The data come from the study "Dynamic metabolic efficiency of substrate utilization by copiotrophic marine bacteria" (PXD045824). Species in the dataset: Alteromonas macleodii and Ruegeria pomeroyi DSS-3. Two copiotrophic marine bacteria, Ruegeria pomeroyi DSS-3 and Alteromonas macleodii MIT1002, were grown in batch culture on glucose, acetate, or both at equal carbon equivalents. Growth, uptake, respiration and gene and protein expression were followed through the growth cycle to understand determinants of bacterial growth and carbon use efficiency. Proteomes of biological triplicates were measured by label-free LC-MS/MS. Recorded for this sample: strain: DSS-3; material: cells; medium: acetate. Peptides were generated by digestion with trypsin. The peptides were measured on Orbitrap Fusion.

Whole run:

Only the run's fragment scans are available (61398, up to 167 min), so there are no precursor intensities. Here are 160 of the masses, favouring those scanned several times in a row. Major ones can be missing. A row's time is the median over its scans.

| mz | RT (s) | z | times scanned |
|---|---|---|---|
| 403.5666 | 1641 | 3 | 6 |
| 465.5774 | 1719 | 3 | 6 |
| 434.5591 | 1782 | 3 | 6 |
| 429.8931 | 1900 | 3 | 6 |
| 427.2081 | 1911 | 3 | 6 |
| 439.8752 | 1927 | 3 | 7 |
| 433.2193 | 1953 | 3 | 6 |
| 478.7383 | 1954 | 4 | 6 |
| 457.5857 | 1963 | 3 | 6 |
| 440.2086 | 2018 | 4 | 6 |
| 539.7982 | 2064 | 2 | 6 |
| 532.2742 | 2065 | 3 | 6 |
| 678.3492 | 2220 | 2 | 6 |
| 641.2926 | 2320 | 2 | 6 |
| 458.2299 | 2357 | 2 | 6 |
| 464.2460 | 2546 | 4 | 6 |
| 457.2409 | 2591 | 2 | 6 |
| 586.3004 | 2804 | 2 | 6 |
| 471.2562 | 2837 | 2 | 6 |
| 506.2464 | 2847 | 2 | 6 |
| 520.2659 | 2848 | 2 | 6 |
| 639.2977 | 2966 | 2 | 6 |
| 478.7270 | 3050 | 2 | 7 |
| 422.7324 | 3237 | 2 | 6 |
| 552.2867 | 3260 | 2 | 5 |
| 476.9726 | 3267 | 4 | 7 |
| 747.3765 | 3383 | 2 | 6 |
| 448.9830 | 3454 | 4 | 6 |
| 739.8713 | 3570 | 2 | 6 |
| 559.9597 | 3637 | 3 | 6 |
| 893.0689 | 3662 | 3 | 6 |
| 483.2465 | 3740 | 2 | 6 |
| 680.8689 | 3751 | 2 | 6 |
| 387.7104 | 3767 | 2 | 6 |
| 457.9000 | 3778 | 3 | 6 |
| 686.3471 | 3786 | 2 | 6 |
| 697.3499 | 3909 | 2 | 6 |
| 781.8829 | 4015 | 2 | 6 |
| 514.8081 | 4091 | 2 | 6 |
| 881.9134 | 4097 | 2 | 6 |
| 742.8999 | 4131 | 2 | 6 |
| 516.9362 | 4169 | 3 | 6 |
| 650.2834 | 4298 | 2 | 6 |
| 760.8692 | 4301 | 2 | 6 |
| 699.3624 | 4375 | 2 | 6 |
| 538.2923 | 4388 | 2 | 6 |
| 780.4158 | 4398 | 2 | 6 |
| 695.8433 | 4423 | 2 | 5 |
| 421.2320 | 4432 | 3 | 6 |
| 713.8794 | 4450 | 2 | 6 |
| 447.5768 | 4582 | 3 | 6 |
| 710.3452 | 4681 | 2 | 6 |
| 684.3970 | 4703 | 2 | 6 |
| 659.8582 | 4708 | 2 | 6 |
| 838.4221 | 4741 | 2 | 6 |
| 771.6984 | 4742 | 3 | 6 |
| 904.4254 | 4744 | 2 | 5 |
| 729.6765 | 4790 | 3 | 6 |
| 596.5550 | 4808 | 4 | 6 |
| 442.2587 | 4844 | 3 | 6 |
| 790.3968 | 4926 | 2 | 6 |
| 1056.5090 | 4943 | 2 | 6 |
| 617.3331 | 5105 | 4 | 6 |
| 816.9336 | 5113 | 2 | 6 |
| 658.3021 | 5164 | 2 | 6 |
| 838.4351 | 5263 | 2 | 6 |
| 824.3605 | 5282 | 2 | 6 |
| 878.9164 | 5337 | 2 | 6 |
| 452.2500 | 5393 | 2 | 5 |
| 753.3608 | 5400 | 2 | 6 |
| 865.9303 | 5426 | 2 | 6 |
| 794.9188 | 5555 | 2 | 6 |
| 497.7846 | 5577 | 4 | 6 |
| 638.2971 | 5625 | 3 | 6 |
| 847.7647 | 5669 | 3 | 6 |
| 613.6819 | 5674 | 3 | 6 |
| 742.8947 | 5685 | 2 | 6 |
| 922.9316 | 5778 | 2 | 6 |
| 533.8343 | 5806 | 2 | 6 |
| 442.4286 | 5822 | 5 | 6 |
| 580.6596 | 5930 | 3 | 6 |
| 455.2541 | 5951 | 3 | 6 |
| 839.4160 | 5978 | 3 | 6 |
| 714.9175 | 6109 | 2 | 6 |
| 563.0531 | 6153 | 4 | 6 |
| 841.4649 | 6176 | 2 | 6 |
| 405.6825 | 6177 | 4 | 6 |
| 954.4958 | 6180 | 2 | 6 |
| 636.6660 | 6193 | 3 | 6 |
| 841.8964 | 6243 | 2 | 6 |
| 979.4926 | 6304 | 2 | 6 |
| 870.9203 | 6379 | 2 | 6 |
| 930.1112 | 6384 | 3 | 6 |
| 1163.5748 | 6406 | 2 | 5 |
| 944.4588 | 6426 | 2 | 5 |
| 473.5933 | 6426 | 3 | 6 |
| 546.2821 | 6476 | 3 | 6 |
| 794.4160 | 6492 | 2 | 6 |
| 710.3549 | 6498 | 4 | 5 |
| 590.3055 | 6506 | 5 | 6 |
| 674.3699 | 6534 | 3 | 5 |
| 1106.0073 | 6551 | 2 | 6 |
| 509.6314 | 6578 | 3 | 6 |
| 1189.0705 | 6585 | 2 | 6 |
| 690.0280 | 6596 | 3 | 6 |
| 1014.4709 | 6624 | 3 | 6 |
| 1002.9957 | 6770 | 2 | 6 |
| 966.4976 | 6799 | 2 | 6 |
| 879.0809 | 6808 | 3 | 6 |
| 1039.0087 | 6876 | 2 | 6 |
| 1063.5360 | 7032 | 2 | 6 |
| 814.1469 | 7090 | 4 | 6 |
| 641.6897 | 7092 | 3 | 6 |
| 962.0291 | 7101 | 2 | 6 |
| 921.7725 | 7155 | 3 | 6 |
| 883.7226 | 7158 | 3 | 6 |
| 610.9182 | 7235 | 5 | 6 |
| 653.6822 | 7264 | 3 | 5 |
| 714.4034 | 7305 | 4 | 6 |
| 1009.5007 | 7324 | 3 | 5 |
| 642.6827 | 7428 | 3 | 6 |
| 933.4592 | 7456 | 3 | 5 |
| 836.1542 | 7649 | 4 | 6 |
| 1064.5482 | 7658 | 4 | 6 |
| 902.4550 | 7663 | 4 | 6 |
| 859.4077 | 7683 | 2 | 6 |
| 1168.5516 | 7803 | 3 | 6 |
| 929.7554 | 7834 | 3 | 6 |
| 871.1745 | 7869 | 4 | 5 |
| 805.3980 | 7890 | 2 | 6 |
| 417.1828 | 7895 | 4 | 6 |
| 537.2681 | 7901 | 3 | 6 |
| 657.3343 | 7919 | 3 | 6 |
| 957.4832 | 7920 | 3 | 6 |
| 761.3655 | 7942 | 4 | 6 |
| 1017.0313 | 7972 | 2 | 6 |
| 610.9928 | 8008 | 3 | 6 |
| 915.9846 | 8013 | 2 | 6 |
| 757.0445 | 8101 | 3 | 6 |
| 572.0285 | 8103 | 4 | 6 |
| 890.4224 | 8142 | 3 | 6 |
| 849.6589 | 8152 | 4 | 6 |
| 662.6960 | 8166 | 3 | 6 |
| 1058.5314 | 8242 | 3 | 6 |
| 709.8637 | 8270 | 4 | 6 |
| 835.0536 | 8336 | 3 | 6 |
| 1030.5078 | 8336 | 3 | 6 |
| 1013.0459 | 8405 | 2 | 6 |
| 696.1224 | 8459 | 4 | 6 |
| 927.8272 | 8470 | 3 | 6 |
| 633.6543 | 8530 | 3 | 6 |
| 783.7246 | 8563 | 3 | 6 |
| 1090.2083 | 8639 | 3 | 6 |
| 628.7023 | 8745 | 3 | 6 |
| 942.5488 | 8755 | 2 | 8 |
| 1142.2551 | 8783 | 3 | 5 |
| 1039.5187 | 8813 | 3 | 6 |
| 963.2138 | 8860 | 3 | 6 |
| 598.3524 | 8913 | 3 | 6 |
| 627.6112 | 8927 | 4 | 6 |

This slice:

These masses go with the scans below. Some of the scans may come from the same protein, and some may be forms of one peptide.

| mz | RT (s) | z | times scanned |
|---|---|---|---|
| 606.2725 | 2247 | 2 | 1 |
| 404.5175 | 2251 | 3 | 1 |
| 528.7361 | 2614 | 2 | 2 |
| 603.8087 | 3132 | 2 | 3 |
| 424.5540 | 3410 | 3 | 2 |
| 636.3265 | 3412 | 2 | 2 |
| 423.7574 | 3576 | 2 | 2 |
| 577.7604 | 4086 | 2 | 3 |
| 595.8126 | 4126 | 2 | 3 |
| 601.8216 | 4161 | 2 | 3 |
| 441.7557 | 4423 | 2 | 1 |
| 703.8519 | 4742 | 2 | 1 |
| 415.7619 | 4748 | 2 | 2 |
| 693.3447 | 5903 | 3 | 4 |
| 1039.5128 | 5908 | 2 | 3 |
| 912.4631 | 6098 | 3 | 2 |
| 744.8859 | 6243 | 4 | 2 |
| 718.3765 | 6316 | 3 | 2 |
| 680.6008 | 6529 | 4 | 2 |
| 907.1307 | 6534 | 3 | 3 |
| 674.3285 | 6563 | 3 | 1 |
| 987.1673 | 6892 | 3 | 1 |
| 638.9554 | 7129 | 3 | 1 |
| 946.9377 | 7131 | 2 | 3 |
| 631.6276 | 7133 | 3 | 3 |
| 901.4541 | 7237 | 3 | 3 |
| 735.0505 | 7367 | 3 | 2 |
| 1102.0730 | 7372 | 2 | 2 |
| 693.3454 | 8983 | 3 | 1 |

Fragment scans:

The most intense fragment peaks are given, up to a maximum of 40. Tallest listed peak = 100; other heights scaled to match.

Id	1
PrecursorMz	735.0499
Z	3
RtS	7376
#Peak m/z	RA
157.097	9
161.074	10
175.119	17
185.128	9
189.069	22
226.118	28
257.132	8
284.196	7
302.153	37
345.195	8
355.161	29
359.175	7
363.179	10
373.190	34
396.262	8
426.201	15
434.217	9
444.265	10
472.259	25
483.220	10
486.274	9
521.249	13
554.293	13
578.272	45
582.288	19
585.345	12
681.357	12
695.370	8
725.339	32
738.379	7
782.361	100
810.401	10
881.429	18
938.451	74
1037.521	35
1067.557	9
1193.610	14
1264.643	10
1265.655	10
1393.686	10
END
Likeliest peptide: GMLAVLPQEAGVVGVGFGSAGMR, very strong, 99%
Source protein: Solute-binding protein SPO1773 (dctP, Q5LSJ5)
Peak annotations:
157.097 → int(GV)
161.074 → a2
175.119 → y1
185.128 → int(LA)
189.069 → b2
226.118 → int(PQ)
284.196 → int(LAV)
302.153 → b3
345.195 → a4
355.161 → int(PQE)
363.179 → y3
373.190 → b4
426.201 → int(PQEA)
434.217 → y4
444.265 → a5
472.259 → b5
483.220 → int(PQEAG)
521.249 → y5
578.272 → y6
582.288 → int(PQEAGV)
585.345 → b6
725.339 → y7
782.361 → y8
881.429 → y9
938.451 → y10
1037.521 → y11
1067.557 → b11
1193.610 → y13
1264.643 → y14
1265.655 → y14 iso1
1393.686 → y15

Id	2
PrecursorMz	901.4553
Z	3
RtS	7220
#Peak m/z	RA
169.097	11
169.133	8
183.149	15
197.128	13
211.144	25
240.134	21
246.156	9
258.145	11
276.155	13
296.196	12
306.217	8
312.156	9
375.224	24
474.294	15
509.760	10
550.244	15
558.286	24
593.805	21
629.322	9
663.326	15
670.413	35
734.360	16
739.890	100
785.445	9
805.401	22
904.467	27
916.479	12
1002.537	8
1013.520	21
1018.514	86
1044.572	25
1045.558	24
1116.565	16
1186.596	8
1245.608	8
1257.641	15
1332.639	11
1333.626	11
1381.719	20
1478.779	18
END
Likeliest peptide: (-17.03)-QVAMHIAAVNPAALSEAEMDPVVVEK, very strong, 99%
Source protein: Elongation factor Ts (tsf, Q5LRZ5)
Peak annotations:
169.097 → int(PA)
169.133 → int(PV-CO)
197.128 → int(PV)
240.134 → int(PAA)
258.145 → y2-H2O
276.155 → y2
296.196 → int(PVV)
312.156 → int(DPV)
375.224 → y3
474.294 → y4
509.760 → b10^2
550.244 → b5
558.286 → b11^2
593.805 → b12^2
629.322 → b13^2
663.326 → b6
670.413 → y6
734.360 → b7
785.445 → y7
805.401 → b8
904.467 → b9
916.479 → y8
1018.514 → b10
1116.565 → y10
1186.596 → b12
1245.608 → y11
1257.641 → b13
1332.639 → y12

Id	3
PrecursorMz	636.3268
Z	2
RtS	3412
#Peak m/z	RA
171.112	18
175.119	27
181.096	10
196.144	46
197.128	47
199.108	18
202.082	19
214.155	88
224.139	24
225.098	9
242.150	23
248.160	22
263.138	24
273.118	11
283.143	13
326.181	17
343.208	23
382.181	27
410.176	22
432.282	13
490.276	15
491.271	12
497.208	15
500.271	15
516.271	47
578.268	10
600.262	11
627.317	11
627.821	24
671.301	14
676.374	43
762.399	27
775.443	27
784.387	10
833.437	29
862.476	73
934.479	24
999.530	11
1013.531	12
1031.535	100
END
Likeliest peptide: SGGAHSVSVFPAR, very strong, 99%
Source protein: Solute-binding protein SPO1773 (dctP, Q5LSJ5)
Peak annotations:
175.119 → y1
202.082 → b3
273.118 → b4
326.181 → y3-NH3
343.208 → y3
382.181 → a5
410.176 → b5
490.276 → y4
497.208 → b6
500.271 → y9^2
578.268 → b7-H2O
627.317 → prec-H2O^2
676.374 → y6
775.443 → y7
862.476 → y8
999.530 → y9
Apparently also in the isolation window: QLPTASQDAITK/2 at m/z 636.84, with b2 242.150, y2 248.160, y4 432.282, y7 762.399, y8 833.437, y9 934.479, y10 1031.535

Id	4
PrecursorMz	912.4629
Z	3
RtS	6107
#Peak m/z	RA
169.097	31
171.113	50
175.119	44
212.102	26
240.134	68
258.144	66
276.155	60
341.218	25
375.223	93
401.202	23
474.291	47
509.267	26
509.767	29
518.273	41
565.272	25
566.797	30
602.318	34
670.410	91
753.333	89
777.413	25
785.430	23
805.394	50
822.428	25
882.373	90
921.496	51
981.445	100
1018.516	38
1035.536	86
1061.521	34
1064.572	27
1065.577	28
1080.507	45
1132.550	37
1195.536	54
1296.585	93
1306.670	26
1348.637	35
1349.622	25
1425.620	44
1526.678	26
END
Relative to scan 2, the neutral mass is about 33.02 Da heavier. The peaks in common include that scan's y2, y3, y4, y6 and y7.
Likeliest peptide: QVAMHIAAVNPAALSEAEM(+15.99)DPVVVEK, very strong, 99%
Source protein: Elongation factor Ts (tsf, Q5LRZ5)
Peak annotations:
169.097 → int(PA)
212.102 → int(NP)
240.134 → int(PAA)
258.144 → y2-H2O
276.155 → y2
375.223 → y3
474.291 → y4
509.267 → b10-H2O^2
509.767 → b10-H2O^2 iso1
518.273 → b10^2
566.797 → b11^2
602.318 → b12^2
670.410 → y6
785.430 → y7
805.394 → b8-NH3
822.428 → b8
921.496 → b9
1018.516 → b10-NH3
1035.536 → b10
1061.521 → y9
1132.550 → y10
1348.637 → y12
Apparently also in the isolation window: GLETETDVVEGMQFDR/2 at m/z 913.42, with b2 171.113, y1 175.119, b4 401.202, y4 565.272, y6 753.333, y7 882.373, y8 981.445, y9 1080.507, y10 1195.536, y11 1296.585, y12 1425.620, y13 1526.678

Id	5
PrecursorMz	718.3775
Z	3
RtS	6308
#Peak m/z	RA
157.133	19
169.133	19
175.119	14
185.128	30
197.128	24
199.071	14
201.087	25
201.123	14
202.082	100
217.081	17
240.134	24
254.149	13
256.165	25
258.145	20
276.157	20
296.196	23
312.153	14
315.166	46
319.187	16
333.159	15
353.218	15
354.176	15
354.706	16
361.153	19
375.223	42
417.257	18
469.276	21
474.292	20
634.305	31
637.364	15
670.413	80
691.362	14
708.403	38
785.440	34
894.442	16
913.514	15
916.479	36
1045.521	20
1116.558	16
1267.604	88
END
Against scan 2, the neutral mass is about 549.23 Da lighter. The peaks in common include that scan's y2, y3, y4, y6, y7, y8 and y10. Shifted by that mass: that scan's b7 to 185.128 (b2 here), b8 to 256.165 (b3 here), b10 to 469.276 (b5 here), b12 to 637.364 (b7 here), b13 to 708.403 (b8 here).
Likeliest peptide: IAAVNPAALSEAEMDPVVVEK, very strong, 99%
Source protein: Elongation factor Ts (tsf, Q5LRZ5)
Peak annotations:
157.133 → a2
169.133 → int(PV-CO)
185.128 → b2
197.128 → int(PV)
199.071 → int(SE-H2O)
201.087 → int(EA)
201.123 → int(LS)
217.081 → int(SE)
240.134 → int(PAA)
256.165 → b3
258.145 → y2-H2O
276.157 → y2
296.196 → int(PVV)
312.153 → int(DPV)
353.218 → int(PAAL)
354.176 → int(NPAA)
375.223 → y3
469.276 → b5
474.292 → y4
637.364 → b7
670.413 → y6
708.403 → b8
785.440 → y7
916.479 → y8
1045.521 → y9
1116.558 → y10

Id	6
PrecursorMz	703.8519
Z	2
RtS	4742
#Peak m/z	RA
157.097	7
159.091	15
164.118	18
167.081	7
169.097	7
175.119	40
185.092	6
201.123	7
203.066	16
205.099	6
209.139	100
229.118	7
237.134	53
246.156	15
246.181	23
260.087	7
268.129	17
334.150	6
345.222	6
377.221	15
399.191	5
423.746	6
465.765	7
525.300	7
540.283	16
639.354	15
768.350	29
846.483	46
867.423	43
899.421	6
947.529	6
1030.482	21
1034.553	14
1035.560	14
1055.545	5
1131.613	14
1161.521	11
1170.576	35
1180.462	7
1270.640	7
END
Likeliest peptide: HVDSTLDVYMVK, very strong, 99%
Source protein: Solute-binding protein SPO1773 (dctP, Q5LSJ5)
Peak annotations:
201.123 → int(LD-CO)
203.066 → int(DS)
209.139 → a2
229.118 → int(LD)
237.134 → b2
246.181 → y2
334.150 → b3-H2O
377.221 → y3
540.283 → y4
639.354 → y5
768.350 → b7
867.423 → b8
1030.482 → b9
1055.545 → y9
1161.521 → b10
1170.576 → y10

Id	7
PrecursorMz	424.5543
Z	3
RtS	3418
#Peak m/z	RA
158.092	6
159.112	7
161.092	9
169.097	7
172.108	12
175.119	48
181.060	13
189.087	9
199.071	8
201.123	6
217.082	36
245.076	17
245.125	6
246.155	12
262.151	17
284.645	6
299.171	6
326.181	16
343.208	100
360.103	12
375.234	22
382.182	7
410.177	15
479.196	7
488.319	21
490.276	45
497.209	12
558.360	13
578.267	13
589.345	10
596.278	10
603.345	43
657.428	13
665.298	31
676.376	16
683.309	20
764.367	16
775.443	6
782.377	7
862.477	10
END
Same neutral mass as scan 3, in a different charge state and at about the same time. The peaks in common include that scan's b5, b6, y1, y3, y4, y6, y7 and y8.
Likeliest peptide: SGGAHSVSVFPAR, very strong, 99%
Source protein: Solute-binding protein SPO1773 (dctP, Q5LSJ5)
Peak annotations:
158.092 → y1-NH3
169.097 → int(PA)
172.108 → y3^2
175.119 → y1
246.155 → y2
326.181 → y3-NH3
343.208 → y3
382.182 → a5
410.177 → b5
479.196 → b6-H2O
490.276 → y4
497.209 → b6
578.267 → b7-H2O
589.345 → y5
596.278 → b7
665.298 → b8-H2O
676.376 → y6
683.309 → b8
764.367 → b9-H2O
775.443 → y7
782.377 → b9
862.477 → y8

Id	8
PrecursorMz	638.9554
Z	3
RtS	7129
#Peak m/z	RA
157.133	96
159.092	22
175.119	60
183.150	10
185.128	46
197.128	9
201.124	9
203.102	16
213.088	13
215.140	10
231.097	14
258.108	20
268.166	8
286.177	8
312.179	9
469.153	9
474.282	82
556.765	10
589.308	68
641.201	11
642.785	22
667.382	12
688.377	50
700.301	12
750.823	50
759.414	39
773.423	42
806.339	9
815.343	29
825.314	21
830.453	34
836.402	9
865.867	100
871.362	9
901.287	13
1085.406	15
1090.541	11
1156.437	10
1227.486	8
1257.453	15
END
Likeliest peptide: ALTETDGDMEAAVDWLR + a sodium ion in place of a proton (+21.982 Da) (site open), strong, 90%
Source protein: Elongation factor Ts (tsf, Q5LRZ5)
Peak annotations:
157.133 → a2
159.092 → imm. W
175.119 → y1
185.128 → b2
197.128 → int(LT-H2O)
203.102 → int(TE-CO)
213.088 → int(TE-H2O)
215.140 → int(LT)
231.097 → int(TE)
268.166 → b3-H2O
286.177 → b3
474.282 → y3
589.308 → y4
642.785 → y11^2
688.377 → y5
700.301 → y12^2
750.823 → y13^2
759.414 → y6
806.339 → y14-H2O^2
815.343 → y14^2
830.453 → y7
865.867 → y15^2
1085.406 → b10
1090.541 → y9
1156.437 → b11
1227.486 → b12

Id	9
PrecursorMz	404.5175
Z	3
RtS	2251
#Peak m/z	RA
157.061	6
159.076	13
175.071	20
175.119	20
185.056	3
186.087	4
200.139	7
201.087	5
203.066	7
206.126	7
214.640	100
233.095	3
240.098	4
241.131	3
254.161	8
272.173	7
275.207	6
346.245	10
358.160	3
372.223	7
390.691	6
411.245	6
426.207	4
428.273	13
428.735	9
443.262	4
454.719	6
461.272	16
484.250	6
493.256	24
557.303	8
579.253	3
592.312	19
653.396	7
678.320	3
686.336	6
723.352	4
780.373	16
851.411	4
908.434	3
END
Likeliest peptide: DSTGAGMMDAKK, very strong, 99%
Source protein: Elongation factor Ts (tsf, Q5LRZ5)
Peak annotations:
175.071 → a2
185.056 → b2-H2O
186.087 → int(GAG)
203.066 → b2
275.207 → y2
346.245 → y3
390.691 → y7^2
426.207 → y8^2
443.262 → y4-H2O
454.719 → y9^2
461.272 → y4
592.312 → y5
723.352 → y6
780.373 → y7
851.411 → y8
908.434 → y9

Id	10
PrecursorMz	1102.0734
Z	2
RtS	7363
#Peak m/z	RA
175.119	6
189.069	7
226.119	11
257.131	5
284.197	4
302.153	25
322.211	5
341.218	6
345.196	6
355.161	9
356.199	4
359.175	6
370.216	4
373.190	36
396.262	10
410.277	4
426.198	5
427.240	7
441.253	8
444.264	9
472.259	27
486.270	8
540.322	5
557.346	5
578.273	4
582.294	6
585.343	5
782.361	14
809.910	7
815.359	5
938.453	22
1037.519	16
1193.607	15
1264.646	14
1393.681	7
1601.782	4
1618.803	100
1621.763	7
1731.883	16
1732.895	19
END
Same neutral mass as scan 1, at another charge and at about the same time. Recurring here: that scan's y1, y6, y8, y10, y11, y13, y14 and y15.
Likeliest peptide: GMLAVLPQEAGVVGVGFGSAGMR, very strong, 99%
Source protein: Solute-binding protein SPO1773 (dctP, Q5LSJ5)
Peak annotations:
175.119 → y1
189.069 → b2
226.119 → int(PQ)
284.197 → int(LAV)
302.153 → b3
345.196 → a4
355.161 → int(PQE)
373.190 → b4
426.198 → int(PQEA)
444.264 → a5
472.259 → b5
557.346 → a6
578.273 → y6
585.343 → b6
782.361 → y8
809.910 → y17^2
938.453 → y10
1037.519 → y11
1193.607 → y13
1264.646 → y14
1393.681 → y15
1601.782 → y17-NH3
1618.803 → y17
1731.883 → y18
1732.895 → y18 iso1

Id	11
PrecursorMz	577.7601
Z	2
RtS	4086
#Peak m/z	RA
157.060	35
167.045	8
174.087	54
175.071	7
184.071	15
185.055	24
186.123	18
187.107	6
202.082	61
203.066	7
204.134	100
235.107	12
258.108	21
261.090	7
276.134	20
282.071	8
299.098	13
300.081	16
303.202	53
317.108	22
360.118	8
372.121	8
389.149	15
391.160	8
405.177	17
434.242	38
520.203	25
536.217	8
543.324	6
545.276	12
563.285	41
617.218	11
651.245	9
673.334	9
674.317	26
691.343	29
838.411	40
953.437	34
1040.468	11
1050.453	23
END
Likeliest peptide: NSDFQEMVGK, very strong, 99%
Source protein: Elongation factor Ts (tsf, Q5LRZ5)
Peak annotations:
174.087 → a2
175.071 → int(SD-CO)
184.071 → b2-H2O
185.055 → b2-NH3
186.123 → y2-H2O
187.107 → y2-NH3
202.082 → b2
203.066 → int(SD)
204.134 → y2
258.108 → int(QE)
261.090 → int(EM)
276.134 → int(FQ)
299.098 → b3-H2O
300.081 → b3-NH3
303.202 → y3
317.108 → b3
389.149 → int(QEM)
391.160 → int(DFQ)
405.177 → int(FQE)
434.242 → y4
520.203 → int(DFQE)
536.217 → int(FQEM)
545.276 → y5-H2O
563.285 → y5
673.334 → y6-H2O
674.317 → y6-NH3
691.343 → y6
838.411 → y7
953.437 → y8
1040.468 → y9

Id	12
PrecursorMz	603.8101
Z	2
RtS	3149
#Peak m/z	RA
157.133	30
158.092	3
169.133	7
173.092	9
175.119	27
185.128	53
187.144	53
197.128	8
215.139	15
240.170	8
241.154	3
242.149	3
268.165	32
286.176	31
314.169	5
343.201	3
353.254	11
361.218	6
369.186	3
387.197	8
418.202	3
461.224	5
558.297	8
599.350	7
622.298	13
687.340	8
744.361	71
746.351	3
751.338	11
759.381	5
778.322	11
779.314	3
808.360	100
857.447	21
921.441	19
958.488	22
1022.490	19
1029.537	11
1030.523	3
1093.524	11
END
Likeliest peptide: IATIGENM(+15.99)SVR, very strong, 99%
Source protein: Elongation factor Ts (tsf, Q5LRZ5)
Peak annotations:
157.133 → a2
158.092 → y1-NH3
173.092 → int(AT)
175.119 → y1
185.128 → b2
187.144 → int(TI-CO)
197.128 → int(TI-H2O)
215.139 → int(TI)
268.165 → b3-H2O
286.176 → b3
361.218 → y3
461.224 → y8^2
558.297 → y5-CH4SO
622.298 → y5
687.340 → y6-CH4SO
744.361 → y7-CH4SO
751.338 → y6
808.360 → y7
857.447 → y8-CH4SO
921.441 → y8
958.488 → y9-CH4SO
1022.490 → y9
1093.524 → y10

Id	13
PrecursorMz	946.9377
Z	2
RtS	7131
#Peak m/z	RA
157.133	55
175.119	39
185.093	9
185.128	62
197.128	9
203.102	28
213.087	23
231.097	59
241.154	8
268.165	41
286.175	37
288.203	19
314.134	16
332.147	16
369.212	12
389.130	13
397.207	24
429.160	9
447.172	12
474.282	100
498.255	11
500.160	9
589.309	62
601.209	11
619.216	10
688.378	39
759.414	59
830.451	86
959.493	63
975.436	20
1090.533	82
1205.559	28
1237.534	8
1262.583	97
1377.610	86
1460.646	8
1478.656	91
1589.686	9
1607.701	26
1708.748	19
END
Compared with scan 8, this peptide measures about 21.98 Da lighter. Shared peaks include that scan's b3, y1, y3, y4, y5, y6, y7 and y9.
Likeliest peptide: ALTETDGDMEAAVDWLR, very strong, 99%
Source protein: Elongation factor Ts (tsf, Q5LRZ5)
Peak annotations:
157.133 → a2
175.119 → y1
185.128 → b2
203.102 → int(TE-CO)
213.087 → int(TE-H2O)
231.097 → int(TE)
268.165 → b3-H2O
286.175 → b3
288.203 → y2
314.134 → int(TET-H2O)
332.147 → int(TET)
389.130 → int(TDGD)
397.207 → b4-H2O
447.172 → int(TETD)
474.282 → y3
498.255 → b5-H2O
589.309 → y4
688.378 → y5
759.414 → y6
830.451 → y7
959.493 → y8
1090.533 → y9
1205.559 → y10
1262.583 → y11
1377.610 → y12
1460.646 → y13-H2O
1478.656 → y13
1589.686 → y14-H2O
1607.701 → y14
1708.748 → y15

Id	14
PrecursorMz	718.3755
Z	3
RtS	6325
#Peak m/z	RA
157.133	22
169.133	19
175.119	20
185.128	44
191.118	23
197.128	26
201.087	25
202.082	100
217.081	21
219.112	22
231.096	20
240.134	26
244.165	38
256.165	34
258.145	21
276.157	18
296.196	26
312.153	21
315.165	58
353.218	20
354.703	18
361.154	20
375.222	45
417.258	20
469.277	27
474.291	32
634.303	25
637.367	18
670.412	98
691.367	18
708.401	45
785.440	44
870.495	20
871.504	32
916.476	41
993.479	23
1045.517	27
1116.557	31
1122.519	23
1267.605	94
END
Same precursor as scan 5 and at about the same time. The peaks in common include that scan's y2, y3, y4, y6, y7, y8, y9 and y10.
Likeliest peptide: IAAVNPAALSEAEMDPVVVEK, very strong, 99%
Source protein: Elongation factor Ts (tsf, Q5LRZ5)
Peak annotations:
157.133 → a2
169.133 → int(PV-CO)
185.128 → b2
197.128 → int(PV)
201.087 → int(EA)
217.081 → int(SE)
240.134 → int(PAA)
256.165 → b3
258.145 → y2-H2O
276.157 → y2
296.196 → int(PVV)
312.153 → int(DPV)
353.218 → int(PAAL)
375.222 → y3
469.277 → b5
474.291 → y4
637.367 → b7
670.412 → y6
708.401 → b8
785.440 → y7
916.476 → y8
1045.517 → y9
1116.557 → y10

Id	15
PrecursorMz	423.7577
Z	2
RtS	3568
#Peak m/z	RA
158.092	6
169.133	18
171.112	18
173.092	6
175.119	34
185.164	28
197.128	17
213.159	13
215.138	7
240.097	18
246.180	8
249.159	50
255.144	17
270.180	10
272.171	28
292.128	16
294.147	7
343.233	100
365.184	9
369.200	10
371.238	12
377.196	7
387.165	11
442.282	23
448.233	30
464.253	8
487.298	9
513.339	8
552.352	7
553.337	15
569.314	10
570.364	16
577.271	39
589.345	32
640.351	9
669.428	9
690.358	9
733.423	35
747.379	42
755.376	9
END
Likeliest peptide: IGVLVAM(+15.99)K, strong, 90%
Source protein: Elongation factor Ts (tsf, Q5LRZ5)
Peak annotations:
171.112 → b2
270.180 → b3
294.147 → y2
365.184 → y3
464.253 → y4
513.339 → y5-CH4SO
669.428 → y7-CH4SO
733.423 → y7
Apparently also in the isolation window: VGIEAAMR/2 at m/z 423.73, with y1 175.119, y3 377.196, y4 448.233, y5 577.271, y6 690.358, y7 747.379

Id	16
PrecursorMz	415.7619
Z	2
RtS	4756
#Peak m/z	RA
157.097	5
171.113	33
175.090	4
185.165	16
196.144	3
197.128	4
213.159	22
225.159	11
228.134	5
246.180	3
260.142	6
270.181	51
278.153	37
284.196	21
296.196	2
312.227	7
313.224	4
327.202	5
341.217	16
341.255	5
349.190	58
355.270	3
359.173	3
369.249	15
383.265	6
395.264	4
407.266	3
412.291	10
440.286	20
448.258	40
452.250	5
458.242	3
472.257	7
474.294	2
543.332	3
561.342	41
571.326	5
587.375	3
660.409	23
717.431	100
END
Against scan 15, this peptide measures about 15.99 Da lighter. Recurring here: scan 15's b2 and b3. Shifted by that mass: scan 15's y2 to 278.153, y3 to 349.190, y4 to 448.258, y7 to 717.431.
Likeliest peptide: IGVLVAMK, very strong, 99%
Source protein: Elongation factor Ts (tsf, Q5LRZ5)
Peak annotations:
157.097 → int(GV)
171.113 → b2
185.165 → int(VL-CO)
213.159 → int(VL)
260.142 → y2-H2O
270.181 → b3
278.153 → y2
284.196 → int(LVA)
312.227 → int(VLV)
349.190 → y3
355.270 → a4
369.249 → int(GVLV)
383.265 → b4
448.258 → y4
561.342 → y5
660.409 → y6
717.431 → y7

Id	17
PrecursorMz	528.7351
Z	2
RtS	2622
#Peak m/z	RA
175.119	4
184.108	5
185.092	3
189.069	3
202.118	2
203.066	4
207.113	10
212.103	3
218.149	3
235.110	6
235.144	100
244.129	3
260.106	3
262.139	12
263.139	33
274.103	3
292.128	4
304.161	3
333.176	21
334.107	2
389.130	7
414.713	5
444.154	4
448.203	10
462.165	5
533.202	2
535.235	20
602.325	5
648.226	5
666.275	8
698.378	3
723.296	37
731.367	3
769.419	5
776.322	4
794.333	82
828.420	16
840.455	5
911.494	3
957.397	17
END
Likeliest peptide: VYAGMSDADK, very strong, 99%
Source protein: Solute-binding protein SPO1773 (dctP, Q5LSJ5)
Peak annotations:
189.069 → int(GM)
203.066 → int(SD)
235.144 → a2
244.129 → y2-H2O
260.106 → int(AGM)
262.139 → y2
263.139 → b2
274.103 → int(SDA)
292.128 → int(YAG)
333.176 → y3
334.107 → int(MSD)
389.130 → int(SDAD)
448.203 → y4
535.235 → y5
666.275 → y6
723.296 → y7
776.322 → y8-H2O
794.333 → y8
957.397 → y9
Apparently also in the isolation window: ERVEALAAAK/2 at m/z 529.30, with y2 218.149, b6 698.378, b7 769.419, b8 840.455, b9 911.494

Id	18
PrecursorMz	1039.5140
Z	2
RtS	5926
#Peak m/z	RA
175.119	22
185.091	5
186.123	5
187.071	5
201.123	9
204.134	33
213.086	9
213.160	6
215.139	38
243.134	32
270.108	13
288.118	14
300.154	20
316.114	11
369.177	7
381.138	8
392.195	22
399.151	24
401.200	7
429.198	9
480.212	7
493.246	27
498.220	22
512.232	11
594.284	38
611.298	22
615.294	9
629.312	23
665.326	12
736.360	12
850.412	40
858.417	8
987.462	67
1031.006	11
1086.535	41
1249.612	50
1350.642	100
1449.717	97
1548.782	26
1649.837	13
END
Likeliest peptide: LEGETVVTYVHNAATTGMGK, very strong, 99%
Source protein: Elongation factor Ts (tsf, Q5LRZ5)
Peak annotations:
186.123 → y2-H2O
187.071 → int(EG)
201.123 → int(TV)
204.134 → y2
215.139 → a2
243.134 → b2
270.108 → int(GET-H2O)
288.118 → int(GET)
300.154 → b3
316.114 → int(EGE)
392.195 → y4
401.200 → a4
429.198 → b4
493.246 → y5
512.232 → b5-H2O
594.284 → y6
611.298 → b6-H2O
629.312 → b6
665.326 → y7
736.360 → y8
850.412 → y9
987.462 → y10
1031.006 → prec-NH3^2
1086.535 → y11
1249.612 → y12
1350.642 → y13
1449.717 → y14
1548.782 → y15
1649.837 → y16

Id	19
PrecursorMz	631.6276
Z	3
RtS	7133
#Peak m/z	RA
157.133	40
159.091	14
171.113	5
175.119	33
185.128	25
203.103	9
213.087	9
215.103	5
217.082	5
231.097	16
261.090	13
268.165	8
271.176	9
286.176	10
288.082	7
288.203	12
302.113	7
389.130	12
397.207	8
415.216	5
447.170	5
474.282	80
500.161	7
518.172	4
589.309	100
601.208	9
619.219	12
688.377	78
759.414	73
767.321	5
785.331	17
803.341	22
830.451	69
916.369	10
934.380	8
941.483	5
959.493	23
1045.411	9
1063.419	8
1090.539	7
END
The same neutral mass as scan 13, in a different charge state and at about the same time. Shared peaks include that scan's y2, y3, y4, y5, y6, y7, y8 and y9.
Likeliest peptide: ALTETDGDMEAAVDWLR, very strong, 99%
Source protein: Elongation factor Ts (tsf, Q5LRZ5)
Peak annotations:
157.133 → a2
159.091 → imm. W
171.113 → int(AV)
175.119 → y1
185.128 → b2
203.103 → int(TE-CO)
213.087 → int(TE-H2O)
215.103 → int(VD)
217.082 → int(TD)
231.097 → int(TE)
261.090 → int(ME)
268.165 → b3-H2O
271.176 → y2-NH3
286.176 → b3
288.082 → int(DGD)
288.203 → y2
302.113 → int(DW)
389.130 → int(TDGD)
397.207 → b4-H2O
415.216 → b4
447.170 → int(TETD)
474.282 → y3
589.309 → y4
688.377 → y5
759.414 → y6
785.331 → b8-H2O
803.341 → b8
830.451 → y7
916.369 → b9-H2O
934.380 → b9
941.483 → y8-H2O
959.493 → y8
1045.411 → b10-H2O
1063.419 → b10
1090.539 → y9

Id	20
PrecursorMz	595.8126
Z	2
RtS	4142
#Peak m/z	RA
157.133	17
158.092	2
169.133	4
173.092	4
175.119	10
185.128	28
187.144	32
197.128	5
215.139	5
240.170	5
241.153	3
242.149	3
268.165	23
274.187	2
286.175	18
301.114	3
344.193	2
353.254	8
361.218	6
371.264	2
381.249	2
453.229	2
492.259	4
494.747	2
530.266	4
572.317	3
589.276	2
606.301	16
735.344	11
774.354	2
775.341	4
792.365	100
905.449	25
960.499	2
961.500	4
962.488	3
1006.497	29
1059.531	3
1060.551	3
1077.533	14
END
Relative to scan 12, the neutral mass is about 16.00 Da lighter. Shared peaks include scan 12's b2, b3, y1 and y3. Shifted by that mass, divided by the ion's charge: that scan's y5 to 606.301, y6 to 735.344, y7 to 792.365, y8 to 905.449, y8^2 to 453.229.
Likeliest peptide: IATIGENMSVR, very strong, 99%
Source protein: Elongation factor Ts (tsf, Q5LRZ5)
Peak annotations:
157.133 → a2
158.092 → y1-NH3
173.092 → int(AT)
175.119 → y1
185.128 → b2
187.144 → int(TI-CO)
197.128 → int(TI-H2O)
215.139 → int(TI)
268.165 → b3-H2O
274.187 → y2
286.175 → b3
301.114 → int(GEN)
344.193 → y3-NH3
361.218 → y3
381.249 → b4-H2O
453.229 → y8^2
492.259 → y4
494.747 → y9-H2O^2
530.266 → y10-H2O^2
589.276 → y5-NH3
606.301 → y5
735.344 → y6
774.354 → y7-H2O
775.341 → y7-NH3
792.365 → y7
905.449 → y8
1006.497 → y9
1059.531 → y10-H2O
1077.533 → y10

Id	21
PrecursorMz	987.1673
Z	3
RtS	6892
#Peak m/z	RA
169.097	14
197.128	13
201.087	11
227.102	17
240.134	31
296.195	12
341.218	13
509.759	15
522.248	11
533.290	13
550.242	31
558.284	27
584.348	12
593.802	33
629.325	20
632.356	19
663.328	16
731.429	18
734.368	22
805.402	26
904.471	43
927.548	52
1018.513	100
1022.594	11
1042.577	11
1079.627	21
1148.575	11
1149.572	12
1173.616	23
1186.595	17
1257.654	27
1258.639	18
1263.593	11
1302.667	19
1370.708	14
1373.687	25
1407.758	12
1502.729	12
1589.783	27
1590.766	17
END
Against scan 2, this peptide measures about 257.14 Da heavier. Shared peaks include that scan's b9, b10, b10^2, b11^2, b12, b12^2, b13 and b13^2. Moved by the same mass: that scan's y2 to 533.290 (y4 here), y3 to 632.356 (y5 here), y4 to 731.429 (y6 here), y6 to 927.548 (y8 here), y7 to 1042.577 (y9 here).
Likeliest peptide: (-17.03)-QVAMHIAAVNPAALSEAEMDPVVVEKEK, very strong, 99%
Source protein: Elongation factor Ts (tsf, Q5LRZ5)
Peak annotations:
169.097 → int(PA)
197.128 → int(PV)
201.087 → int(EA)
240.134 → int(PAA)
296.195 → int(PVV)
509.759 → b10^2
522.248 → a5
533.290 → y4
550.242 → b5
558.284 → b11^2
593.802 → b12^2
629.325 → b13^2
632.356 → y5
663.328 → b6
731.429 → y6
734.368 → b7
805.402 → b8
904.471 → b9
927.548 → y8
1018.513 → b10
1042.577 → y9
1173.616 → y10
1186.595 → b12
1257.654 → b13
1302.667 → y11
1370.708 → b14
1373.687 → y12
1502.729 → y13
1589.783 → y14
Apparently also in the isolation window: LAGVILNDVGPVIEPAGIAR/2 at m/z 987.57, with b4 341.218, y6 584.348, y10 1022.594, y14 1407.758

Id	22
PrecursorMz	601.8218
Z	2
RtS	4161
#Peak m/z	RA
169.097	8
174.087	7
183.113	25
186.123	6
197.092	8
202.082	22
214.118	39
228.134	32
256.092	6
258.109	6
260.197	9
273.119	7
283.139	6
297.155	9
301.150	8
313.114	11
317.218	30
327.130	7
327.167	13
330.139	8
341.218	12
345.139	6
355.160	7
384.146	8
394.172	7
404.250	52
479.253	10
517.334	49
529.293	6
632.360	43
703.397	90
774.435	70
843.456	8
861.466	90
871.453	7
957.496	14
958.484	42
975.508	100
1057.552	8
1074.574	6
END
Likeliest peptide: GAVNSAADLSGLK, very strong, 99%
Source protein: Solute-binding protein SPO1773 (dctP, Q5LSJ5)
Peak annotations:
174.087 → int(NS-CO)
186.123 → int(VN-CO)
202.082 → int(NS)
214.118 → int(VN)
228.134 → b3
258.109 → int(AAD)
260.197 → y2
273.119 → int(NSA)
283.139 → int(VNS-H2O)
301.150 → int(VNS)
317.218 → y3
345.139 → int(SAAD)
404.250 → y4
479.253 → y10-H2O^2
517.334 → y5
632.360 → y6
703.397 → y7
774.435 → y8
843.456 → y9-H2O
861.466 → y9
957.496 → y10-H2O
958.484 → y10-NH3
975.508 → y10
1057.552 → y11-NH3
1074.574 → y11

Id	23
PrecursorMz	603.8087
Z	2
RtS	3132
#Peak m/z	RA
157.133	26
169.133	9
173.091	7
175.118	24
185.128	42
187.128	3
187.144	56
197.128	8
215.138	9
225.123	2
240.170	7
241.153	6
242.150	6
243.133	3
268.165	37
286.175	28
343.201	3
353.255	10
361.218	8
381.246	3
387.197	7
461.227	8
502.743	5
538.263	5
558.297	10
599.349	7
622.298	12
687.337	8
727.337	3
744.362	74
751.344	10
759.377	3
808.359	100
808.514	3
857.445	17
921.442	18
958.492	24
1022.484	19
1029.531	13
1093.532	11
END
The same precursor as scan 12 and at about the same time. Shared peaks include scan 12's y3, y5, y6, y7, y8, y8^2, y9 and y10.
Likeliest peptide: IATIGENM(+15.99)SVR, very strong, 99%
Source protein: Elongation factor Ts (tsf, Q5LRZ5)
Peak annotations:
157.133 → a2
173.091 → int(AT)
175.118 → y1
185.128 → b2
187.144 → int(TI-CO)
197.128 → int(TI-H2O)
215.138 → int(TI)
268.165 → b3-H2O
286.175 → b3
361.218 → y3
381.246 → b4-H2O
461.227 → y8^2
502.743 → y9-H2O^2
538.263 → y10-H2O^2
558.297 → y5-CH4SO
622.298 → y5
687.337 → y6-CH4SO
744.362 → y7-CH4SO
751.344 → y6
808.359 → y7
857.445 → y8-CH4SO
921.442 → y8
958.492 → y9-CH4SO
1022.484 → y9
1029.531 → y10-CH4SO
1093.532 → y10

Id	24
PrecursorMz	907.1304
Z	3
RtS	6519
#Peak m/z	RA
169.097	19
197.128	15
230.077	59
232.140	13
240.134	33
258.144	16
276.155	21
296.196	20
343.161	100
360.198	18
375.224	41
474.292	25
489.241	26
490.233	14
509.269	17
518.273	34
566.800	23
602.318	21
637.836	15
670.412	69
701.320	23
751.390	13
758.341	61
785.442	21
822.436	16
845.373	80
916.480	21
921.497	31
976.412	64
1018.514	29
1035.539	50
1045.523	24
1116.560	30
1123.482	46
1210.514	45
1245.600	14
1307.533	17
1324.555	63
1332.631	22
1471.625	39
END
Compared with scan 4, this peptide measures about 16.00 Da lighter. Recurring here: scan 4's b10^2, b11^2, b12^2, y2, y3, y4, y6 and y7. Shifted by that mass: scan 4's y9 to 1045.523, y10 to 1116.560, y12 to 1332.631.
Likeliest peptide: QVAMHIAAVNPAALSEAEMDPVVVEK, very strong, 99%
Source protein: Elongation factor Ts (tsf, Q5LRZ5)
Peak annotations:
169.097 → int(PA)
197.128 → int(PV)
240.134 → int(PAA)
258.144 → y2-H2O
276.155 → y2
296.196 → int(PVV)
375.224 → y3
474.292 → y4
509.269 → b10-H2O^2
518.273 → b10^2
566.800 → b11^2
602.318 → b12^2
637.836 → b13^2
670.412 → y6
751.390 → b7
785.442 → y7
822.436 → b8
916.480 → y8
921.497 → b9
1018.514 → b10-NH3
1035.539 → b10
1045.523 → y9
1116.560 → y10
1245.600 → y11
1332.631 → y12

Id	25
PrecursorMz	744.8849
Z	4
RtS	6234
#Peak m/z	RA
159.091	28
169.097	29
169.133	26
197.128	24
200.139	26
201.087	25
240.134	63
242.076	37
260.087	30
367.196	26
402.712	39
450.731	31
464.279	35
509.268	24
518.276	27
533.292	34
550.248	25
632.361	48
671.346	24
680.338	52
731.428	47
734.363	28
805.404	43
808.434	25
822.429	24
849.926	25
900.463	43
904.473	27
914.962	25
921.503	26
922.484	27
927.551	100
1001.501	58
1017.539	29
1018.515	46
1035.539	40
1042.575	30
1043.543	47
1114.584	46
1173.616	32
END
Relative to scan 21, the neutral mass is about 17.03 Da heavier. Shared peaks include that scan's y4, y5, y6, y8, y9 and y10. Shifted by that mass, divided by the ion's charge: that scan's b8 to 822.429, b9 to 921.503, b10 to 1035.539, b10^2 to 518.276.
Likeliest peptide: QVAMHIAAVNPAALSEAEMDPVVVEKEK, strong, 90%
Source protein: Elongation factor Ts (tsf, Q5LRZ5)
Peak annotations:
169.097 → int(PA)
169.133 → int(PV-CO)
197.128 → int(PV)
200.139 → a2
201.087 → int(EA)
240.134 → int(PAA)
367.196 → b7-H2O^2
402.712 → b8-H2O^2
464.279 → y8^2
509.268 → b10-H2O^2
518.276 → b10^2
533.292 → y4
550.248 → b5-NH3
632.361 → y5
731.428 → y6
734.363 → b7-NH3
805.404 → b8-NH3
822.429 → b8
904.473 → b9-NH3
921.503 → b9
927.551 → y8
1018.515 → b10-NH3
1035.539 → b10
1042.575 → y9
1114.584 → b11-H2O
1173.616 → y10

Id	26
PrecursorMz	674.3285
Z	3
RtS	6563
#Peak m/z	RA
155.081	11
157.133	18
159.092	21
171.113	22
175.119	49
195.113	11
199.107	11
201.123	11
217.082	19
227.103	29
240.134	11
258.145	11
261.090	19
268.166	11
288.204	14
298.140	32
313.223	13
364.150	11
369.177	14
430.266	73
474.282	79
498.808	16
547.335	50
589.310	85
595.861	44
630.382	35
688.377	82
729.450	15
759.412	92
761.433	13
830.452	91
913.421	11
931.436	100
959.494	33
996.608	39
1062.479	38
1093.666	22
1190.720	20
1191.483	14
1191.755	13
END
Relative to scan 19, the neutral mass is about 128.10 Da heavier. Recurring here: scan 19's y1, y2, y3, y4, y5, y6, y7 and y8. Shifted by that mass: scan 19's b2 to 313.223 (b3 here), b8 to 931.436 (b9 here), b9 to 1062.479 (b10 here).
Likeliest peptide: KALTETDGDMEAAVDWLR, very strong, 99%
Source protein: Elongation factor Ts (tsf, Q5LRZ5)
Peak annotations:
159.092 → imm. W
175.119 → y1
217.082 → int(TD)
261.090 → int(ME)
288.204 → y2
313.223 → b3
474.282 → y3
589.310 → y4
688.377 → y5
759.412 → y6
830.452 → y7
913.421 → b9-H2O
931.436 → b9
959.494 → y8
1062.479 → b10
Apparently also in the isolation window: GLSEFPEAPPPGLVTVPSVK/3 at m/z 674.37, with b2 171.113, b3 258.145, y4 430.266, y6 630.382, y7 729.450, y10 996.608, y11 1093.666, y12 1190.720

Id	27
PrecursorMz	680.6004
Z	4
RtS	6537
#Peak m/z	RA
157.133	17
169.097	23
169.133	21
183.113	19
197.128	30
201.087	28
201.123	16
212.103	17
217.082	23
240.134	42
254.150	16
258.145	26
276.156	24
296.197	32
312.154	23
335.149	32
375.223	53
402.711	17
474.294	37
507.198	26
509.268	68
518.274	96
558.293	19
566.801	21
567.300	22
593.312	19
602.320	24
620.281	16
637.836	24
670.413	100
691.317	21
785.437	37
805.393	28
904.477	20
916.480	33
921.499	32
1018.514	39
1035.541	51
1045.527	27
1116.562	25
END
Same neutral mass as scan 24, at another charge and at about the same time. Recurring here: that scan's y2, y3, y4, y6, y7, y8, y9 and y10.
Likeliest peptide: QVAMHIAAVNPAALSEAEMDPVVVEK, very strong, 99%
Source protein: Elongation factor Ts (tsf, Q5LRZ5)
Peak annotations:
169.097 → int(PA)
169.133 → int(PV-CO)
183.113 → int(LS-H2O)
197.128 → int(PV)
201.087 → int(EA)
201.123 → int(LS)
212.103 → int(NP)
217.082 → int(SE)
240.134 → int(PAA)
258.145 → y2-H2O
276.156 → y2
296.197 → int(PVV)
312.154 → int(DPV)
375.223 → y3
402.711 → b8-H2O^2
474.294 → y4
509.268 → b10-H2O^2
518.274 → b10^2
558.293 → b11-NH3^2
566.801 → b11^2
567.300 → b11^2 iso1
593.312 → b12-H2O^2
602.320 → b12^2
637.836 → b13^2
670.413 → y6
785.437 → y7
904.477 → b9-NH3
916.480 → y8
921.499 → b9
1018.514 → b10-NH3
1035.541 → b10
1045.527 → y9
1116.562 → y10

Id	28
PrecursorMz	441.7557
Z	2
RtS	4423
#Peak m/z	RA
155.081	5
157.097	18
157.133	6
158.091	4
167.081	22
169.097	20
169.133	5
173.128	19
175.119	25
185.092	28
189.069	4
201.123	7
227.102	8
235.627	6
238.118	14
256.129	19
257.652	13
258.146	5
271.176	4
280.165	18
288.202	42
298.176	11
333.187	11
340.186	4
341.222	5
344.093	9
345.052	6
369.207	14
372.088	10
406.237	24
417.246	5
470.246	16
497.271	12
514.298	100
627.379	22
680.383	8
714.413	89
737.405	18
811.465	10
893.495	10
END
Likeliest peptide: APSLPELR, very strong, 99%
Source protein: Solute-binding protein SPO1773 (dctP, Q5LSJ5)
Peak annotations:
157.097 → int(PS-CO)
158.091 → y1-NH3
167.081 → int(PS-H2O)
169.097 → b2
173.128 → int(SL-CO)
175.119 → y1
185.092 → int(PS)
201.123 → int(SL)
227.102 → int(PE)
238.118 → b3-H2O
256.129 → b3
257.652 → y4^2
271.176 → y2-NH3
280.165 → int(PSL-H2O)
288.202 → y2
298.176 → int(PSL)
340.186 → int(LPE)
406.237 → y7^2
417.246 → y3
497.271 → y4-NH3
514.298 → y4
627.379 → y5
714.413 → y6
811.465 → y7

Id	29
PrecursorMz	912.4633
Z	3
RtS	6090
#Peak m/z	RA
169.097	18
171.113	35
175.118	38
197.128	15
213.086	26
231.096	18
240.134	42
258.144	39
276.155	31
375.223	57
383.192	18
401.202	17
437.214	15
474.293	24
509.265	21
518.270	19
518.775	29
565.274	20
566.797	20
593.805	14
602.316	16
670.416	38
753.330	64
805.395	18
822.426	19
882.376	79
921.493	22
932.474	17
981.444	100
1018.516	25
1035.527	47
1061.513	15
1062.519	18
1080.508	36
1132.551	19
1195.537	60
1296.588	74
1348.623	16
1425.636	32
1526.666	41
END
Same precursor as scan 4 and at about the same time. Shared peaks include scan 4's b12^2, y2, y3, y4, y6, y9, y10 and y12.
Likeliest peptide: QVAMHIAAVNPAALSEAEM(+15.99)DPVVVEK, very strong, 99%
Source protein: Elongation factor Ts (tsf, Q5LRZ5)
Peak annotations:
240.134 → int(PAA)
258.144 → y2-H2O
276.155 → y2
375.223 → y3
474.293 → y4
509.265 → b10-H2O^2
518.270 → b10^2
566.797 → b11^2
593.805 → b12-NH3^2
602.316 → b12^2
670.416 → y6
805.395 → b8-NH3
822.426 → b8
921.493 → b9
932.474 → y8
1018.516 → b10-NH3
1035.527 → b10
1061.513 → y9
1062.519 → y9 iso1
1132.551 → y10
1348.623 → y12
Apparently also in the isolation window: GLETETDVVEGMQFDR/2 at m/z 913.42, with b2 171.113, y1 175.118, b4 401.202, y3 437.214, y4 565.274, y6 753.330, y7 882.376, y8 981.444, y9 1080.508, y10 1195.537, y11 1296.588, y13 1526.666

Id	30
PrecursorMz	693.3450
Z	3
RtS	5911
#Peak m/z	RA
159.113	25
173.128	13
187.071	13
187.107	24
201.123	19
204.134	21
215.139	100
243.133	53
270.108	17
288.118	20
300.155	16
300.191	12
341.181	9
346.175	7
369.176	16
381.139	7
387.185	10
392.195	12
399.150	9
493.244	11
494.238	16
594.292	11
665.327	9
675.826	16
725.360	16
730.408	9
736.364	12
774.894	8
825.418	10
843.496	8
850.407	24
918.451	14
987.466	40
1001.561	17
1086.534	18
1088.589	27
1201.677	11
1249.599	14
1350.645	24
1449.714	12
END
The same neutral mass as scan 18, in a different charge state and at about the same time. The peaks in common include that scan's y7, y8, y9, y10, y11, y12, y13 and y14.
Likeliest peptide: LEGETVVTYVHNAATTGMGK, very strong, 99%
Source protein: Elongation factor Ts (tsf, Q5LRZ5)
Peak annotations:
173.128 → int(TV-CO)
187.071 → int(EG)
187.107 → y2-NH3
201.123 → int(TV)
204.134 → y2
215.139 → a2
243.133 → b2
270.108 → int(GET-H2O)
288.118 → int(GET)
300.155 → b3
300.191 → int(TVV)
387.185 → int(GETV)
392.195 → y4
493.244 → y5
494.238 → y10^2
594.292 → y6
665.327 → y7
675.826 → y13^2
725.360 → y14^2
736.364 → y8
774.894 → y15^2
825.418 → y16^2
850.407 → y9
918.451 → y18^2
987.466 → y10
1086.534 → y11
1249.599 → y12
1350.645 → y13
1449.714 → y14

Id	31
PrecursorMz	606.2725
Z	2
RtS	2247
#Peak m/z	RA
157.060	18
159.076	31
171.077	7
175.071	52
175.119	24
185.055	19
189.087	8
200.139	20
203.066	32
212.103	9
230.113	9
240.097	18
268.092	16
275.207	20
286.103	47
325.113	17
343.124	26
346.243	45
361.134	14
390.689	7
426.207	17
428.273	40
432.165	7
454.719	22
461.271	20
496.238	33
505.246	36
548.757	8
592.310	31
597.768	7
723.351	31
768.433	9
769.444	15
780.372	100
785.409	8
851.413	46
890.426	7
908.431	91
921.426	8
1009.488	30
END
Same neutral mass as scan 9, at another charge and at about the same time. The peaks in common include scan 9's y5, y6, y7, y7^2, y8, y8^2, y9 and y9^2.
Likeliest peptide: DSTGAGMMDAKK, very strong, 99%
Source protein: Elongation factor Ts (tsf, Q5LRZ5)
Peak annotations:
159.076 → int(TG)
171.077 → int(ST-H2O)
175.071 → a2
185.055 → b2-H2O
189.087 → int(ST)
200.139 → int(AK)
203.066 → b2
212.103 → int(TGA-H2O)
230.113 → int(TGA)
275.207 → y2
286.103 → b3-H2O
343.124 → b4-H2O
346.243 → y3
361.134 → b4
390.689 → y7^2
426.207 → y8^2
454.719 → y9^2
461.271 → y4
496.238 → y10-H2O^2
505.246 → y10^2
548.757 → y11^2
592.310 → y5
723.351 → y6
780.372 → y7
851.413 → y8
890.426 → y9-H2O
908.431 → y9

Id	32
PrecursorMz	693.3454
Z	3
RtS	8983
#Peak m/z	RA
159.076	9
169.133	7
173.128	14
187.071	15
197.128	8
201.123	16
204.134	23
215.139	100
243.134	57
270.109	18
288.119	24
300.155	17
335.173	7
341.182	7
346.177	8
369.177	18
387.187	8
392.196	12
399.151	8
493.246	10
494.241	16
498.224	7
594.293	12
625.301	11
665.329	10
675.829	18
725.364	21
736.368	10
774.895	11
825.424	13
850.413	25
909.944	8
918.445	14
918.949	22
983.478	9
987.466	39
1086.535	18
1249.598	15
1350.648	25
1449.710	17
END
Same neutral mass as scan 18, in a different charge state, but 51 min later. The peaks in common include that scan's y7, y8, y9, y10, y11, y12, y13 and y14.
Likeliest peptide: LEGETVVTYVHNAATTGMGK, very strong, 99%
Source protein: Elongation factor Ts (tsf, Q5LRZ5)
Peak annotations:
159.076 → int(TG)
173.128 → int(TV-CO)
187.071 → int(EG)
201.123 → int(TV)
204.134 → y2
215.139 → a2
243.134 → b2
270.109 → int(GET-H2O)
288.119 → int(GET)
300.155 → b3
335.173 → y3
387.187 → int(GETV)
392.196 → y4
493.246 → y5
494.241 → y10^2
594.293 → y6
625.301 → y12^2
665.329 → y7
675.829 → y13^2
725.364 → y14^2
736.368 → y8
774.895 → y15^2
825.424 → y16^2
850.413 → y9
909.944 → y18-NH3^2
918.445 → y18^2
918.949 → y18^2 iso1
987.466 → y10
1086.535 → y11
1249.598 → y12
1350.648 → y13
1449.710 → y14

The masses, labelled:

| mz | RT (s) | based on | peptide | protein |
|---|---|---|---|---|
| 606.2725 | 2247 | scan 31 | DSTGAGMMDAKK | tsf |
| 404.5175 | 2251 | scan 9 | DSTGAGMMDAKK | tsf |
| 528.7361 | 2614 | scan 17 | VYAGMSDADK | dctP |
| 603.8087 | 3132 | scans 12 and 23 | IATIGENM(+15.99)SVR | tsf |
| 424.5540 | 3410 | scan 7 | SGGAHSVSVFPAR | dctP |
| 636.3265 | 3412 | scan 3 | SGGAHSVSVFPAR | dctP |
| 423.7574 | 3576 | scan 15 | IGVLVAM(+15.99)K | tsf |
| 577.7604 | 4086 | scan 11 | NSDFQEMVGK | tsf |
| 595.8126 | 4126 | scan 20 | IATIGENMSVR | tsf |
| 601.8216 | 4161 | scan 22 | GAVNSAADLSGLK | dctP |
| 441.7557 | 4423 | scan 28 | APSLPELR | dctP |
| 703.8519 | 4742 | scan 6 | HVDSTLDVYMVK | dctP |
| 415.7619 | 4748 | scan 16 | IGVLVAMK | tsf |
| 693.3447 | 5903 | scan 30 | LEGETVVTYVHNAATTGMGK | tsf |
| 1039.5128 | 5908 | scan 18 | LEGETVVTYVHNAATTGMGK | tsf |
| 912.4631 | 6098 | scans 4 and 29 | QVAMHIAAVNPAALSEAEM(+15.99)DPVVVEK | tsf |
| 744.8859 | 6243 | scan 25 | QVAMHIAAVNPAALSEAEMDPVVVEKEK | tsf |
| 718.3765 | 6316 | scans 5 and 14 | IAAVNPAALSEAEMDPVVVEK | tsf |
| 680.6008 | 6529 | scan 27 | QVAMHIAAVNPAALSEAEMDPVVVEK | tsf |
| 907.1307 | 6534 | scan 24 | QVAMHIAAVNPAALSEAEMDPVVVEK | tsf |
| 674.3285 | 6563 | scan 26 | KALTETDGDMEAAVDWLR | tsf |
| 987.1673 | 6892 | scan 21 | (-17.03)-QVAMHIAAVNPAALSEAEMDPVVVEKEK | tsf |
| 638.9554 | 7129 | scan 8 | ALTETDGDMEAAVDWLR, carrying a sodium ion in place of a proton (+21.982 Da) at an undetermined site | tsf |
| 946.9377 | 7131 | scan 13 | ALTETDGDMEAAVDWLR | tsf |
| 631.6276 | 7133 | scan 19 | ALTETDGDMEAAVDWLR | tsf |
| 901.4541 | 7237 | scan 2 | (-17.03)-QVAMHIAAVNPAALSEAEMDPVVVEK | tsf |
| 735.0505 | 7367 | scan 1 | GMLAVLPQEAGVVGVGFGSAGMR | dctP |
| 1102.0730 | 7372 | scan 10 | GMLAVLPQEAGVVGVGFGSAGMR | dctP |
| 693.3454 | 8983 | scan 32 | LEGETVVTYVHNAATTGMGK | tsf |

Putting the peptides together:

- Scans 1, 3, 6, 7, 10, 17, 22 and 28: 6 peptides of Solute-binding protein SPO1773 (dctP, Q5LSJ5). These scans cover residues 56-68, 128-150, 156-168, 245-254, 264-275 and 313-320 of its 327 residues.
- Scans 2, 4, 5, 8, 9, 11, 12, 13, 14, 15, 16, 18, 19, 20, 21, 23, 24, 25, 26, 27, 29, 30, 31 and 32: 10 peptides of Elongation factor Ts (tsf, Q5LRZ5). These scans cover residues 13-41, 85-94, 126-136, 141-168 and 177-204 of its 291 residues.